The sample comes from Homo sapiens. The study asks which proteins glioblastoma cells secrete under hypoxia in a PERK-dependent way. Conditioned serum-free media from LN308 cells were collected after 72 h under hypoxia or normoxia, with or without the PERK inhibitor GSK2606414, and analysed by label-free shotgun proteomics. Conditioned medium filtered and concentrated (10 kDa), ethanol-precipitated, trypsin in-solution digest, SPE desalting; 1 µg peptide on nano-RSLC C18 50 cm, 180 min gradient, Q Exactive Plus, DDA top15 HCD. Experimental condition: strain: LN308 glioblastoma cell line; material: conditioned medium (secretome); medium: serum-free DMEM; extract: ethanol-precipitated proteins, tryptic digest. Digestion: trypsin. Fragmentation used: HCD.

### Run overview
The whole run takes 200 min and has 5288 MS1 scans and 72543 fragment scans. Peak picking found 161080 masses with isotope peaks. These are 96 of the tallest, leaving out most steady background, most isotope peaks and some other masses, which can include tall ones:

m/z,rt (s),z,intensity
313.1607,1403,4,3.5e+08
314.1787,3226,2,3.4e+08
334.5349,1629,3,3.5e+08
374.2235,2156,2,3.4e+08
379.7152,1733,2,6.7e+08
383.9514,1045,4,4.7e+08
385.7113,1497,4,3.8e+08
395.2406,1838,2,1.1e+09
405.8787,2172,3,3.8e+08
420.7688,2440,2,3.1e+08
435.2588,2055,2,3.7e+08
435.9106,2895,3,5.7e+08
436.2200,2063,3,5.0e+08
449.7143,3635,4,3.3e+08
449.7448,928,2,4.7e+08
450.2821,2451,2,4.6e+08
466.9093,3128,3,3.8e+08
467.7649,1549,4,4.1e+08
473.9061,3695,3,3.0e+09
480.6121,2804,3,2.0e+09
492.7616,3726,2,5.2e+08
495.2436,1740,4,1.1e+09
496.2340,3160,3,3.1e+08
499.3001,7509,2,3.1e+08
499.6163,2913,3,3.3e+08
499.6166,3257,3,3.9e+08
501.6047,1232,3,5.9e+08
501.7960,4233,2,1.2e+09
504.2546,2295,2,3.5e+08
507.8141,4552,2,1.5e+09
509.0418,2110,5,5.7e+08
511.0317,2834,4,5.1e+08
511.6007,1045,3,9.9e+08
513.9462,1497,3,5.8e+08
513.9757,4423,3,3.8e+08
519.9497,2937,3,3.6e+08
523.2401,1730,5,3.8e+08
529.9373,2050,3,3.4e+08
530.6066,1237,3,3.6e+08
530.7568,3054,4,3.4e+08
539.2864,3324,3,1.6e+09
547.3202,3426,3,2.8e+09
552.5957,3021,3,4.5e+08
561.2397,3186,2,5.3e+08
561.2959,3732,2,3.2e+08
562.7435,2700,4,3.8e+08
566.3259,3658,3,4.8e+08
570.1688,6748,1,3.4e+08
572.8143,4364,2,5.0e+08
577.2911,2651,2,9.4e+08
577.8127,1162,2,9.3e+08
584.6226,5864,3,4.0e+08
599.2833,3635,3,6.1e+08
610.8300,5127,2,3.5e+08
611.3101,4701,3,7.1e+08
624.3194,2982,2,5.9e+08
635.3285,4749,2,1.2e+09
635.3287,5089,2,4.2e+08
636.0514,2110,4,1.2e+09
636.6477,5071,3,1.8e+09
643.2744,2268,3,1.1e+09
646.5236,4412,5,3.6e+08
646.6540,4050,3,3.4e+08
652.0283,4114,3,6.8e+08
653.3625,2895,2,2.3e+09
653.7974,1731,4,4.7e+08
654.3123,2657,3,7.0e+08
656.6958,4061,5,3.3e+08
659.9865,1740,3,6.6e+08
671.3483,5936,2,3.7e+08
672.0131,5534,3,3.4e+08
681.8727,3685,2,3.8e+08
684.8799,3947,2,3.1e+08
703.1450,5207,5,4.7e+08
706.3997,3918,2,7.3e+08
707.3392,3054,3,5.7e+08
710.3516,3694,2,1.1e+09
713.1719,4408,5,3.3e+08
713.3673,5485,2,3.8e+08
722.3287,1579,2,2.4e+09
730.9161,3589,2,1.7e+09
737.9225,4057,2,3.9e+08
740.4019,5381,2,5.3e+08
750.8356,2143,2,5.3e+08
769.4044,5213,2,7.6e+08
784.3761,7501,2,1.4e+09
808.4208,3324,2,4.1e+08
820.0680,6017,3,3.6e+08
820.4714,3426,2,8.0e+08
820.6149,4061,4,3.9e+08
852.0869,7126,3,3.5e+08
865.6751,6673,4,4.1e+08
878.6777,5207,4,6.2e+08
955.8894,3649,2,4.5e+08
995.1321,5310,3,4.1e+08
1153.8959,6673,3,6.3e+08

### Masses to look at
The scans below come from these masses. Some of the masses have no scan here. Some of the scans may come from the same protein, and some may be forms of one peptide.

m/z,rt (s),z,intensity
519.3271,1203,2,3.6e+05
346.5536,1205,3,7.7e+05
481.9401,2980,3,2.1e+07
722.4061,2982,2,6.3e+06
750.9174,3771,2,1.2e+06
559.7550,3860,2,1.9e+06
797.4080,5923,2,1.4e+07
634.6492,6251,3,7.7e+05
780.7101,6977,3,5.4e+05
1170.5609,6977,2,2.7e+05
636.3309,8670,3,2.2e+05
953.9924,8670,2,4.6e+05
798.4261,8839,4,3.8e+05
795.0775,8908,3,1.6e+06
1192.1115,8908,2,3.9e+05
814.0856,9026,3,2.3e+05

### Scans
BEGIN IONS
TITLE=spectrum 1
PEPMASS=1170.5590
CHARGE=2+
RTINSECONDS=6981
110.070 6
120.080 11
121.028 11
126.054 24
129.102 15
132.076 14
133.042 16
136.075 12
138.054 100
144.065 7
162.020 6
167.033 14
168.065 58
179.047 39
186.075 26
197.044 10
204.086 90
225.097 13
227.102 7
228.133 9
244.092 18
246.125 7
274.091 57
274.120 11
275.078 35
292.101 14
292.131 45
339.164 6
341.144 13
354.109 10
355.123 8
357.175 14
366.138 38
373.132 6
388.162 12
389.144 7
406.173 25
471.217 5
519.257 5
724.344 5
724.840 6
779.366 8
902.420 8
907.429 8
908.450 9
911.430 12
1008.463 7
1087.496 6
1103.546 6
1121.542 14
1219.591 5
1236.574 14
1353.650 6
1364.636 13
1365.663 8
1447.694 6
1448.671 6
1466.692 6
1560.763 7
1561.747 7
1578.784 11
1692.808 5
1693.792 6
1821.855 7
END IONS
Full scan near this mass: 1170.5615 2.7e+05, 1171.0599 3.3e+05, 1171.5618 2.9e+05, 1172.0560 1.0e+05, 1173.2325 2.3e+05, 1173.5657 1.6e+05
Ranked matches:
- EENVGLHQTLDQTLNELNC(+57.02)I	99%
From: Tropomyosin alpha-4 chain (TPM4, P67936)
Marked peaks: {"292.13": "y2", "406.17": "y3", "133.04": "imm. C(cam)", "1236.57": "b11", "357.18": "internal-LDQ", "1364.64": "b12", "388.16": "y3-H2O", "911.43": "b16++", "274.12": "y2-H2O", "355.12": "b3-H2O", "907.43": "b8", "902.42": "b16-H2O++", "779.37": "b7", "1008.46": "b9", "389.14": "y3-NH3", "1560.76": "b14-H2O", "1561.75": "y13", "1821.86": "b16", "1103.55": "b10-H2O", "1448.67": "b13-NH3", "110.07": "imm. H", "1087.50": "y9-NH3", "724.84": "b13-NH3++", "373.13": "b3", "724.34": "b13-H2O++", "519.26": "y4", "1692.81": "b15", "471.22": "internal-NELN"}

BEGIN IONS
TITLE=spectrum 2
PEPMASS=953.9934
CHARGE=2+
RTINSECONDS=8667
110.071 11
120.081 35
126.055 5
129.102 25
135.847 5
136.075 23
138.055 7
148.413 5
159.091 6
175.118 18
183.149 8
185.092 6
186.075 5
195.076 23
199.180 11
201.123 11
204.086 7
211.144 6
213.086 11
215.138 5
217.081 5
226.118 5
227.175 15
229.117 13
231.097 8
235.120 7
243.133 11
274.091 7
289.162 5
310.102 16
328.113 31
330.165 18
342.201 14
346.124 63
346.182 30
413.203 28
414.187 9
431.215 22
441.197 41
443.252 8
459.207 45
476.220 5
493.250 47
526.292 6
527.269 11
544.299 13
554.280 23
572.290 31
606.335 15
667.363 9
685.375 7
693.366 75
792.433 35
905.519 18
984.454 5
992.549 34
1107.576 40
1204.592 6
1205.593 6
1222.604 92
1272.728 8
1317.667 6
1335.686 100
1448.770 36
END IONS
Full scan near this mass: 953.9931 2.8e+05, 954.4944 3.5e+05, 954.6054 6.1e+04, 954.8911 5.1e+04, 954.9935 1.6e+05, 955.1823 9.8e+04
Ranked matches:
- ETDLLLDDSLVSIFGNR	99%
From: Peroxiredoxin-5, mitochondrial (PRDX5, P30044)
Marked peaks: {"1335.69": "y12", "1222.60": "y11", "693.37": "y6", "346.12": "b3", "493.25": "y4", "459.21": "b4", "441.20": "b4-H2O", "1107.58": "y10", "1448.77": "y13", "792.43": "y7", "120.08": "imm. F", "992.55": "y9", "328.11": "b3-H2O", "572.29": "b5", "346.18": "y3", "554.28": "b5-H2O", "431.22": "a4", "175.12": "y1", "330.17": "internal-TDL", "905.52": "y8", "606.34": "y5", "227.18": "internal-LL", "342.20": "internal-DLL", "229.12": "internal-DL", "544.30": "a5", "213.09": "b2-H2O", "201.12": "internal-SL", "199.18": "internal-LL-CO", "667.36": "b6-H2O", "443.25": "internal-TDLL", "231.10": "b2", "685.38": "b6", "1205.59": "y11-H2O 13C", "1317.67": "y12-H2O", "1204.59": "y11-H2O", "476.22": "y4-NH3", "289.16": "y2", "217.08": "internal-TD", "984.45": "b9-H2O"}

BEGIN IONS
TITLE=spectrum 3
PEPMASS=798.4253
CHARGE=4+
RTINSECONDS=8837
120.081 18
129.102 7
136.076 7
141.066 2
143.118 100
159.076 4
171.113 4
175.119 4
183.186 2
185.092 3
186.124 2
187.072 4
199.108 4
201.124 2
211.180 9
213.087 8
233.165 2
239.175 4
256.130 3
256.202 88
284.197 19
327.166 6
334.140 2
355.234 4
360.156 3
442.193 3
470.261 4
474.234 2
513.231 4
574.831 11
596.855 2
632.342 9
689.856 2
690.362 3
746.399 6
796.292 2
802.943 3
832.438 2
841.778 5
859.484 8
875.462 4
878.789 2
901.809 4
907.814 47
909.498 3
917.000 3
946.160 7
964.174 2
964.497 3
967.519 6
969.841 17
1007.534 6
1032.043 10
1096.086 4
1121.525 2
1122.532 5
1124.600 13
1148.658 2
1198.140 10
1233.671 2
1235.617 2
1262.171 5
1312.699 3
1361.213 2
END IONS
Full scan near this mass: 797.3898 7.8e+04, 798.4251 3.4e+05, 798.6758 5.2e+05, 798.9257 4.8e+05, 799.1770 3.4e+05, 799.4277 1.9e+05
Ranked matches:
- (+57.02)-LLADPTGAFGKETDLLLDDSLVSIFGNRR	80%
From: Peroxiredoxin-5, mitochondrial (PRDX5, P30044), if the peptide is right
Marked peaks: {"143.12": "a1", "256.20": "a2", "907.81": "y25+++", "284.20": "b2", "120.08": "imm. F", "969.84": "y27+++", "1124.60": "y20++", "574.83": "y10++", "1032.04": "y18++", "1198.14": "y21++", "632.34": "y11++", "859.48": "y15++", "213.09": "internal-DP", "946.16": "y26+++", "1007.53": "y28+++", "746.40": "y13++", "967.52": "y17++", "327.17": "internal-PTGA", "841.78": "y23+++", "1262.17": "y23++", "175.12": "y1", "355.23": "b3", "1096.09": "y19++", "159.08": "internal-TG", "199.11": "internal-PT", "187.07": "internal-AD", "470.26": "b4", "171.11": "b1", "875.46": "y24+++", "185.09": "internal-DP-CO", "802.94": "y14++", "1312.70": "y24++", "917.00": "y16++", "256.13": "internal-PTG", "964.50": "b18++", "690.36": "y12++ 13C", "832.44": "y7-NH3", "474.23": "internal-PTGAF", "689.86": "y12++", "186.12": "internal-GK", "1361.21": "y25++", "201.12": "internal-SL", "1148.66": "y10", "141.07": "internal-TG-H2O"}

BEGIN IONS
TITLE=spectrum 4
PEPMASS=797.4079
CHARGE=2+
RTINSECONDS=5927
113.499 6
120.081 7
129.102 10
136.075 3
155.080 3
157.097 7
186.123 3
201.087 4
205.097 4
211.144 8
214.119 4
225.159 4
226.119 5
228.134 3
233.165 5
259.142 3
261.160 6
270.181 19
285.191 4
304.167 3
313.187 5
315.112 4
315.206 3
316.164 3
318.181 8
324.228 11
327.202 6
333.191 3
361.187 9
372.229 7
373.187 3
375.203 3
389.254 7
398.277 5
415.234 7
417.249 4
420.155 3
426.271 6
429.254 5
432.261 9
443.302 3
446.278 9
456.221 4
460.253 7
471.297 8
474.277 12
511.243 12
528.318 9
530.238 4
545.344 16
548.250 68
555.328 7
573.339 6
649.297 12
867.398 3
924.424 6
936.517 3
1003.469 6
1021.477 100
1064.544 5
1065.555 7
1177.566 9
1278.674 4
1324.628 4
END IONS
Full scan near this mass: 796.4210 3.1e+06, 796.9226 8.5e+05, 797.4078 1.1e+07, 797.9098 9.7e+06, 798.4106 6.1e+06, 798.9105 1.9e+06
Ranked matches:
- GVLFGVPGAFTPGC(+57.02)SK	99%
From: Peroxiredoxin-5, mitochondrial (PRDX5, P30044)
Marked peaks: {"1021.48": "y10", "548.25": "y5", "270.18": "b3", "545.34": "a6", "649.30": "y6", "511.24": "y10++", "129.10": "a2", "1177.57": "y12", "318.18": "internal-LFG", "157.10": "b2", "555.33": "b6-H2O", "120.08": "imm. F", "389.25": "a4", "261.16": "internal-LF", "573.34": "b6", "924.42": "y9", "1003.47": "y10-H2O", "233.17": "internal-LF-CO", "226.12": "internal-PGA", "530.24": "y5-H2O", "315.11": "internal-PGC(+57.02)", "417.25": "b4", "1324.63": "y13", "205.10": "internal-FG", "304.17": "internal-FGV", "867.40": "y8", "155.08": "internal-PG", "373.19": "internal-PGAF"}

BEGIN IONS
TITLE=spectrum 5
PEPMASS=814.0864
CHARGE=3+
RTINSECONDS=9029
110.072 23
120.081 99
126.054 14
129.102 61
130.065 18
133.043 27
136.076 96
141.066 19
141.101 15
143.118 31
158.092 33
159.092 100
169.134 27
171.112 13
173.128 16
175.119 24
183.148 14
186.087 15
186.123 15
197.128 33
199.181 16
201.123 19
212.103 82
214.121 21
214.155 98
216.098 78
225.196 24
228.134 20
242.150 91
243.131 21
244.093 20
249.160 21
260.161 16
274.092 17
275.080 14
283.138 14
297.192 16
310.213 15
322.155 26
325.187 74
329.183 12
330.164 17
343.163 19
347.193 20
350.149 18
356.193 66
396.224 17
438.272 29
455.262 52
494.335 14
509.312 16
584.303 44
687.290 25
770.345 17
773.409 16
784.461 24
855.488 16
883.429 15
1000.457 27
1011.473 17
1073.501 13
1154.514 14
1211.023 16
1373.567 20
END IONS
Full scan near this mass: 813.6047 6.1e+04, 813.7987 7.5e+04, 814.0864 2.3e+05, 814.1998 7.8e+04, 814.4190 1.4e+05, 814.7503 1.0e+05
Ranked matches:
- (+57.02)-ALNVEPDGTGLTC(+57.02)SLAPNIISQL	40%
From: Peroxiredoxin-5, mitochondrial (PRDX5, P30044), if the peptide is right
Marked peaks: {"214.16": "a2", "242.15": "b2", "216.10": "internal-GTG", "325.19": "internal-PNI", "356.19": "b3", "455.26": "b4", "584.30": "b5", "438.27": "internal-PNII", "133.04": "imm. C(cam)", "784.46": "y7", "243.13": "y2-NH3", "347.19": "y3", "343.16": "internal-NVE", "396.22": "internal-LAPN", "330.16": "y3-NH3", "1011.47": "b10", "855.49": "y8", "260.16": "y2", "283.14": "internal-APN", "329.18": "y3-H2O"}

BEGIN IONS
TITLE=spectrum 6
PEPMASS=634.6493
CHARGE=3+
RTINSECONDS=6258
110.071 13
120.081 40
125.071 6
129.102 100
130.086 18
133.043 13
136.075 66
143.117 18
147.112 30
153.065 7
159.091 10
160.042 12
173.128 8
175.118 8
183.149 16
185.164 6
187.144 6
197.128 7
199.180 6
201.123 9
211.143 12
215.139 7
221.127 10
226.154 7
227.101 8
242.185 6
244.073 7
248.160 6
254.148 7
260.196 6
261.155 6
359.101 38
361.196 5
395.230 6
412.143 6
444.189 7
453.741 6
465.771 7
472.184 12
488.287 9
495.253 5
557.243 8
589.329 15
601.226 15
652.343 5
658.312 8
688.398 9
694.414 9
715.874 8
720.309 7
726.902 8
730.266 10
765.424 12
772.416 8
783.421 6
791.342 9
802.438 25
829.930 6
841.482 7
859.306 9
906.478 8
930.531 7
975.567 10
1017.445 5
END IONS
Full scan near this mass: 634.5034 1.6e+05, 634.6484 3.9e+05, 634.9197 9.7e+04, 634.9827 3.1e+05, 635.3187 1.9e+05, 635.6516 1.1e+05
Ranked matches:
- (+26.02)-C(+57.02)GDLEEELKNVTNNLK	90%
From: Tropomyosin alpha-4 chain (TPM4, P67936)
Marked peaks: {"129.10": "y1-H2O", "359.10": "b3", "147.11": "y1", "802.44": "y7", "130.09": "y1-NH3", "589.33": "y5", "601.23": "b5", "133.04": "imm. C(cam)", "472.18": "b4", "730.27": "b6", "688.40": "y6", "859.31": "b7", "715.87": "y12++", "772.42": "y13++", "930.53": "y8", "244.07": "b2", "444.19": "a4", "465.77": "y8++", "242.19": "y2-H2O", "829.93": "y14++", "260.20": "y2"}

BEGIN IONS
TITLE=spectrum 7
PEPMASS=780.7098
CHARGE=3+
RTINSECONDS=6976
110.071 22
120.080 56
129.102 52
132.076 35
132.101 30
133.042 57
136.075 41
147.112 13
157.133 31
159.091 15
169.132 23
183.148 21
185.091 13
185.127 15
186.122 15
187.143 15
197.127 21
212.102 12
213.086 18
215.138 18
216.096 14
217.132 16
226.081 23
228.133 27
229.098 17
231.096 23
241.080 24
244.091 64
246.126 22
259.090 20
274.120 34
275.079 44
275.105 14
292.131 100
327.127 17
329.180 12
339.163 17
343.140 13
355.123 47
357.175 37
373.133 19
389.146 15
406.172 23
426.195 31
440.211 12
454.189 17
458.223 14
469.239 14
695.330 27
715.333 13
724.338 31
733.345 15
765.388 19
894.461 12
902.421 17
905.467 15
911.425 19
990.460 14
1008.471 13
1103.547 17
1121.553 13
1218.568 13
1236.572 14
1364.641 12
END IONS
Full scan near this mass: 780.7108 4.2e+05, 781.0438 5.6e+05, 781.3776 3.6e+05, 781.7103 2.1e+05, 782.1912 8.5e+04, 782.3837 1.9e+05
Same neutral mass as scan 1, in a different charge state and at about the same time. Shared peaks include scan 1's b3, b9, b11, b12, b16++, y2 and y3.
Ranked matches:
- EENVGLHQTLDQTLNELNC(+57.02)I	99%
From: Tropomyosin alpha-4 chain (TPM4, P67936)
Marked peaks: {"292.13": "y2", "133.04": "imm. C(cam)", "355.12": "b3-H2O", "357.18": "internal-LDQ", "274.12": "y2-H2O", "724.34": "b13-H2O++", "132.10": "y1", "241.08": "b2-H2O", "406.17": "y3", "231.10": "a2", "110.07": "imm. H", "259.09": "b2", "911.43": "b16++", "373.13": "b3", "1103.55": "b10-H2O", "454.19": "b4-H2O", "902.42": "b16-H2O++", "733.35": "b13++", "389.15": "y3-NH3", "990.46": "b9-H2O", "1236.57": "b11", "458.22": "internal-QTLD", "1218.57": "b11-H2O", "1121.55": "b10", "1008.47": "b9", "329.18": "internal-TLN", "1364.64": "b12"}

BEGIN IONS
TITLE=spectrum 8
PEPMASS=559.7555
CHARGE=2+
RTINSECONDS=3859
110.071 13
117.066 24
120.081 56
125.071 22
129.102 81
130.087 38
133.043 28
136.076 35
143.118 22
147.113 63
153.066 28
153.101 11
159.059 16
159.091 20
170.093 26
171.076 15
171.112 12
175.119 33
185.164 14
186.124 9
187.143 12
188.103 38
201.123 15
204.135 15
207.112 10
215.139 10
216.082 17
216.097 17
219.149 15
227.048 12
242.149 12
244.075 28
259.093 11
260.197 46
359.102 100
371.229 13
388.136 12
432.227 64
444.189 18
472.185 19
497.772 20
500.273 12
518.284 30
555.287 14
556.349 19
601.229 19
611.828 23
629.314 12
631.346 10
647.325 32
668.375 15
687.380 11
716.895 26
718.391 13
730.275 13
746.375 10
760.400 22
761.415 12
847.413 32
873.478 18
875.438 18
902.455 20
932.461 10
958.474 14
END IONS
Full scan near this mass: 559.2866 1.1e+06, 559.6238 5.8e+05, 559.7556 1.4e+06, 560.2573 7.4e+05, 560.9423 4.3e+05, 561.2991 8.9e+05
Against scan 6, this peptide measures about 783.43 Da lighter. Shared peaks include scan 6's b2, b3, b4, b5, b6, y1 and y2.
Ranked matches:
- (+26.02)-C(+57.02)GDLEEELK	90%
From: Tropomyosin alpha-4 chain (TPM4, P67936) (or a close relative)
Marked peaks: {"359.10": "b3", "129.10": "y1-H2O", "147.11": "y1", "260.20": "y2", "130.09": "y1-NH3", "647.33": "y5", "518.28": "y4", "133.04": "imm. C(cam)", "244.08": "b2", "760.40": "y6", "472.19": "b4", "601.23": "b5", "444.19": "a4", "875.44": "y7", "216.08": "a2", "159.06": "a1", "730.28": "b6", "371.23": "y3-H2O", "500.27": "y4-H2O", "388.14": "internal-EEE", "629.31": "y5-H2O", "932.46": "y8"}

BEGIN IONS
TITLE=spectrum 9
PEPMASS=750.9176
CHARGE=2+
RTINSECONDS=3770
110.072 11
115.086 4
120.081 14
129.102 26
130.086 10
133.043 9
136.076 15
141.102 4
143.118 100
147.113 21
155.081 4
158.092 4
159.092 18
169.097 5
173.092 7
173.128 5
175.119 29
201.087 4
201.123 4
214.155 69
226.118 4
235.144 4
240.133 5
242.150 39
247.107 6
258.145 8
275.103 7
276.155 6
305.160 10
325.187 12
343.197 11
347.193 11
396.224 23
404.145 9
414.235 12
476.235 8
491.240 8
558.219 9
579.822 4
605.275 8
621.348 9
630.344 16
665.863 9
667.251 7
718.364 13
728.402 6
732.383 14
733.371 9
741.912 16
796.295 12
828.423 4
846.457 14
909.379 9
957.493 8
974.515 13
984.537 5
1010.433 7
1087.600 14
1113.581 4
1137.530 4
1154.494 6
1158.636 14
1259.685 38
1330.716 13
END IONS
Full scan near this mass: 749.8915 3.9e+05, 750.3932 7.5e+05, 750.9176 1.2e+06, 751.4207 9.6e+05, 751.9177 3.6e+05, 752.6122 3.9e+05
Ranked matches:
- (+57.02)-LATALQKLEEAEK	80%
From: Tropomyosin alpha-4 chain (TPM4, P67936) (or a close relative), if the peptide is right
Marked peaks: {"143.12": "a1", "214.16": "a2", "242.15": "b2", "1259.69": "y11", "129.10": "y1-H2O", "396.22": "b4-H2O", "147.11": "y1", "741.91": "precursor-H2O++", "630.34": "y11++", "846.46": "y7", "1158.64": "y10", "1087.60": "y9", "974.52": "y8", "1330.72": "y12", "718.36": "y6", "414.24": "b4", "325.19": "b3-H2O", "343.20": "b3", "347.19": "y3", "130.09": "y1-NH3", "665.86": "y12++", "476.24": "y4", "605.28": "y5", "957.49": "y8-NH3", "258.15": "y2-H2O", "173.09": "internal-AT", "276.16": "y2", "201.09": "internal-EA", "155.08": "internal-AT-H2O", "579.82": "y10++"}

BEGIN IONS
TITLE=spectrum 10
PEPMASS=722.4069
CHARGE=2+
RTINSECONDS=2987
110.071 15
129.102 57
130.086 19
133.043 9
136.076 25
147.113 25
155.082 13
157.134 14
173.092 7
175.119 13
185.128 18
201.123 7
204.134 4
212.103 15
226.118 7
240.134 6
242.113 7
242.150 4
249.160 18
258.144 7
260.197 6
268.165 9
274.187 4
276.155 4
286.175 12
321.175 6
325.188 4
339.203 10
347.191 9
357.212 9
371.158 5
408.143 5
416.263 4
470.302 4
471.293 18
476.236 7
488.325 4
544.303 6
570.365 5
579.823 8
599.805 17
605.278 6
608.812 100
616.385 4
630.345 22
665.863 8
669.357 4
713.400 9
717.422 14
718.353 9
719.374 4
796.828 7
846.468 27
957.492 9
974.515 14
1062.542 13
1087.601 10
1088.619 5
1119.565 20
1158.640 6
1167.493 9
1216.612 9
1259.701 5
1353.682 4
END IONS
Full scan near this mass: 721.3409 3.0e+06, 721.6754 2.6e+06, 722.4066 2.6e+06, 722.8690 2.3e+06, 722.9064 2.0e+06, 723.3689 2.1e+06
Ranked matches:
- LATALQKLEEAEK	99%
From: Tropomyosin alpha-4 chain (TPM4, P67936) (or a close relative)
Marked peaks: {"129.10": "y1-H2O", "846.47": "y7", "147.11": "y1", "630.35": "y11++", "130.09": "y1-NH3", "185.13": "b2", "974.52": "y8", "157.13": "a2", "286.18": "b3", "339.20": "b4-H2O", "1087.60": "y9", "713.40": "precursor-H2O++", "957.49": "y8-NH3", "347.19": "y3", "357.21": "b4", "268.17": "b3-H2O", "718.35": "y6", "665.86": "y12++", "579.82": "y10++", "258.14": "y2-H2O", "476.24": "y4", "544.30": "y9++", "1158.64": "y10", "605.28": "y5", "1259.70": "y11", "276.16": "y2", "470.30": "b5"}
Likely interfering peptide: LDPGSEETQTLVR (2+, m/z 722.87): y1 175.12, y2 274.19, y6 717.42, y9 1062.54, y10 1119.57, y11 1216.61

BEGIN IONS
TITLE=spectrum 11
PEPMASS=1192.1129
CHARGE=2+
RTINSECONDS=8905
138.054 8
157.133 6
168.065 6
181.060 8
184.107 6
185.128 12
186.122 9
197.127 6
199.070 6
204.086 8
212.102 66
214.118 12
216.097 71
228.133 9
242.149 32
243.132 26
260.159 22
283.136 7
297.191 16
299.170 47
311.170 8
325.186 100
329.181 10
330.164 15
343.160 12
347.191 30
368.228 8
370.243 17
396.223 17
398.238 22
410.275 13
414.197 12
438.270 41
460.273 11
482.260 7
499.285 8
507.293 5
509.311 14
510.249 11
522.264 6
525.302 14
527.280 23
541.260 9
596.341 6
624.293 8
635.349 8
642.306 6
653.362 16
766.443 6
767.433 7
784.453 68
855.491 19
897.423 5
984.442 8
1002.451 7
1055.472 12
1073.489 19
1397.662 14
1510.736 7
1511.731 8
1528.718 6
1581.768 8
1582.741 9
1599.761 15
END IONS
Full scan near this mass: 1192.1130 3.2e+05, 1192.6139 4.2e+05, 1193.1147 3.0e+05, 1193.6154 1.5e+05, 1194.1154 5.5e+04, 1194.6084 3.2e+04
Ranked matches:
- ALNVEPDGTGLTC(+57.02)SLAPNIISQL	90%
From: Peroxiredoxin-5, mitochondrial (PRDX5, P30044)
Marked peaks: {"325.19": "internal-PNI", "216.10": "internal-GTG", "784.45": "y7", "299.17": "b3", "438.27": "internal-PNII", "242.15": "y2-H2O", "347.19": "y3", "243.13": "y2-NH3", "527.28": "b5", "260.16": "y2", "398.24": "b4", "855.49": "y8", "396.22": "internal-LAPN", "370.24": "a4", "653.36": "internal-PNIISQ", "1599.76": "b16", "330.16": "y3-NH3", "525.30": "internal-PNIIS", "343.16": "internal-NVE", "185.13": "b2", "460.27": "y4", "510.25": "b5-NH3", "329.18": "y3-H2O", "541.26": "internal-PDGTGL", "1582.74": "b16-NH3", "499.29": "a5", "767.43": "y7-NH3", "1528.72": "b15", "157.13": "a2", "766.44": "y7-H2O", "897.42": "b9"}

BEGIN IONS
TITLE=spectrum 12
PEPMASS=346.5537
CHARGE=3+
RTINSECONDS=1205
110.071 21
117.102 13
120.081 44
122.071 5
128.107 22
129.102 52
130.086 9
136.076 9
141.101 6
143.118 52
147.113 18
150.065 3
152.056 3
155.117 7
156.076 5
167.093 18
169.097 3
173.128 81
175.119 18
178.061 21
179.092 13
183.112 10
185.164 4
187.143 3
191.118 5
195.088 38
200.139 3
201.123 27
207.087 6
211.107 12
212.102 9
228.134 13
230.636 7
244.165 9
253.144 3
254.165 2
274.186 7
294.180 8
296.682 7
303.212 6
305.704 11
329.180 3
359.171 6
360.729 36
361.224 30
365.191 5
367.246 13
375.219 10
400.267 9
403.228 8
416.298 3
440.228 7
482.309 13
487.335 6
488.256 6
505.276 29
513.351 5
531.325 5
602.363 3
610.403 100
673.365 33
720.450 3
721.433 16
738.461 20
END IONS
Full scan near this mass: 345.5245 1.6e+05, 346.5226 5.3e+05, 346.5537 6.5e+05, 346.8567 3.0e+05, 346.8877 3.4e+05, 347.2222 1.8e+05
Ranked matches:
- VTVQPIRPK	99%
From: Anosmin-1 (ANOS1, P23352)
Marked peaks: {"610.40": "y5", "173.13": "a2", "129.10": "y1-H2O", "361.22": "y6-NH3++", "201.12": "b2", "738.46": "y6", "147.11": "y1", "721.43": "y6-NH3", "367.25": "internal-PIR", "305.70": "y5++", "183.11": "b2-H2O", "244.17": "y2", "400.27": "y3", "130.09": "y1-NH3", "513.35": "y4", "329.18": "internal-TVQ"}

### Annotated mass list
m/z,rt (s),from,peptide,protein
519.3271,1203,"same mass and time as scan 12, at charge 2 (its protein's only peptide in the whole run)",VTVQPIRPK,ANOS1 (rests on one peptide)
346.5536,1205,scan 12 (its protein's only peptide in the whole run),VTVQPIRPK,ANOS1 (rests on one peptide)
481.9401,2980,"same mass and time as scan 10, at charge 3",LATALQKLEEAEK,TPM4 (or a close relative)
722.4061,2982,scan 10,LATALQKLEEAEK,TPM4 (or a close relative)
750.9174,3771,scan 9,(+57.02)-LATALQKLEEAEK (uncertain),"TPM4 (or a close relative), if the peptide is right"
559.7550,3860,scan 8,(+26.02)-C(+57.02)GDLEEELK,TPM4 (or a close relative)
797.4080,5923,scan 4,GVLFGVPGAFTPGC(+57.02)SK,PRDX5
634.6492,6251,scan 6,(+26.02)-C(+57.02)GDLEEELKNVTNNLK,TPM4
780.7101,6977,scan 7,EENVGLHQTLDQTLNELNC(+57.02)I,TPM4
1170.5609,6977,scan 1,EENVGLHQTLDQTLNELNC(+57.02)I,TPM4
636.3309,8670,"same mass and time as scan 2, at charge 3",ETDLLLDDSLVSIFGNR,PRDX5
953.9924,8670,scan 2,ETDLLLDDSLVSIFGNR,PRDX5
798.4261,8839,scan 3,(+57.02)-LLADPTGAFGKETDLLLDDSLVSIFGNRR (uncertain),"PRDX5, if the peptide is right"
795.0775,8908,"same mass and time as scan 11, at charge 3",ALNVEPDGTGLTC(+57.02)SLAPNIISQL,PRDX5
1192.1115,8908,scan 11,ALNVEPDGTGLTC(+57.02)SLAPNIISQL,PRDX5
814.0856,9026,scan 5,(+57.02)-ALNVEPDGTGLTC(+57.02)SLAPNIISQL (only a guess),"PRDX5, if the peptide is right"

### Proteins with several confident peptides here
- Scans 1, 6, 7, 8 and 10: 4 peptides of Tropomyosin alpha-4 chain (TPM4, P67936). These scans cover residues 70-82, 154-169 and 229-248 of its 248 residues. 2 of the peptides could also come from a close relative. Scan 9 may belong here too.
- Scans 2, 4 and 11: 3 peptides of Peroxiredoxin-5, mitochondrial (PRDX5, P30044). These scans cover residues 87-102, 160-176 and 192-214 of its 214 residues. Scans 3 and 5 may belong here too.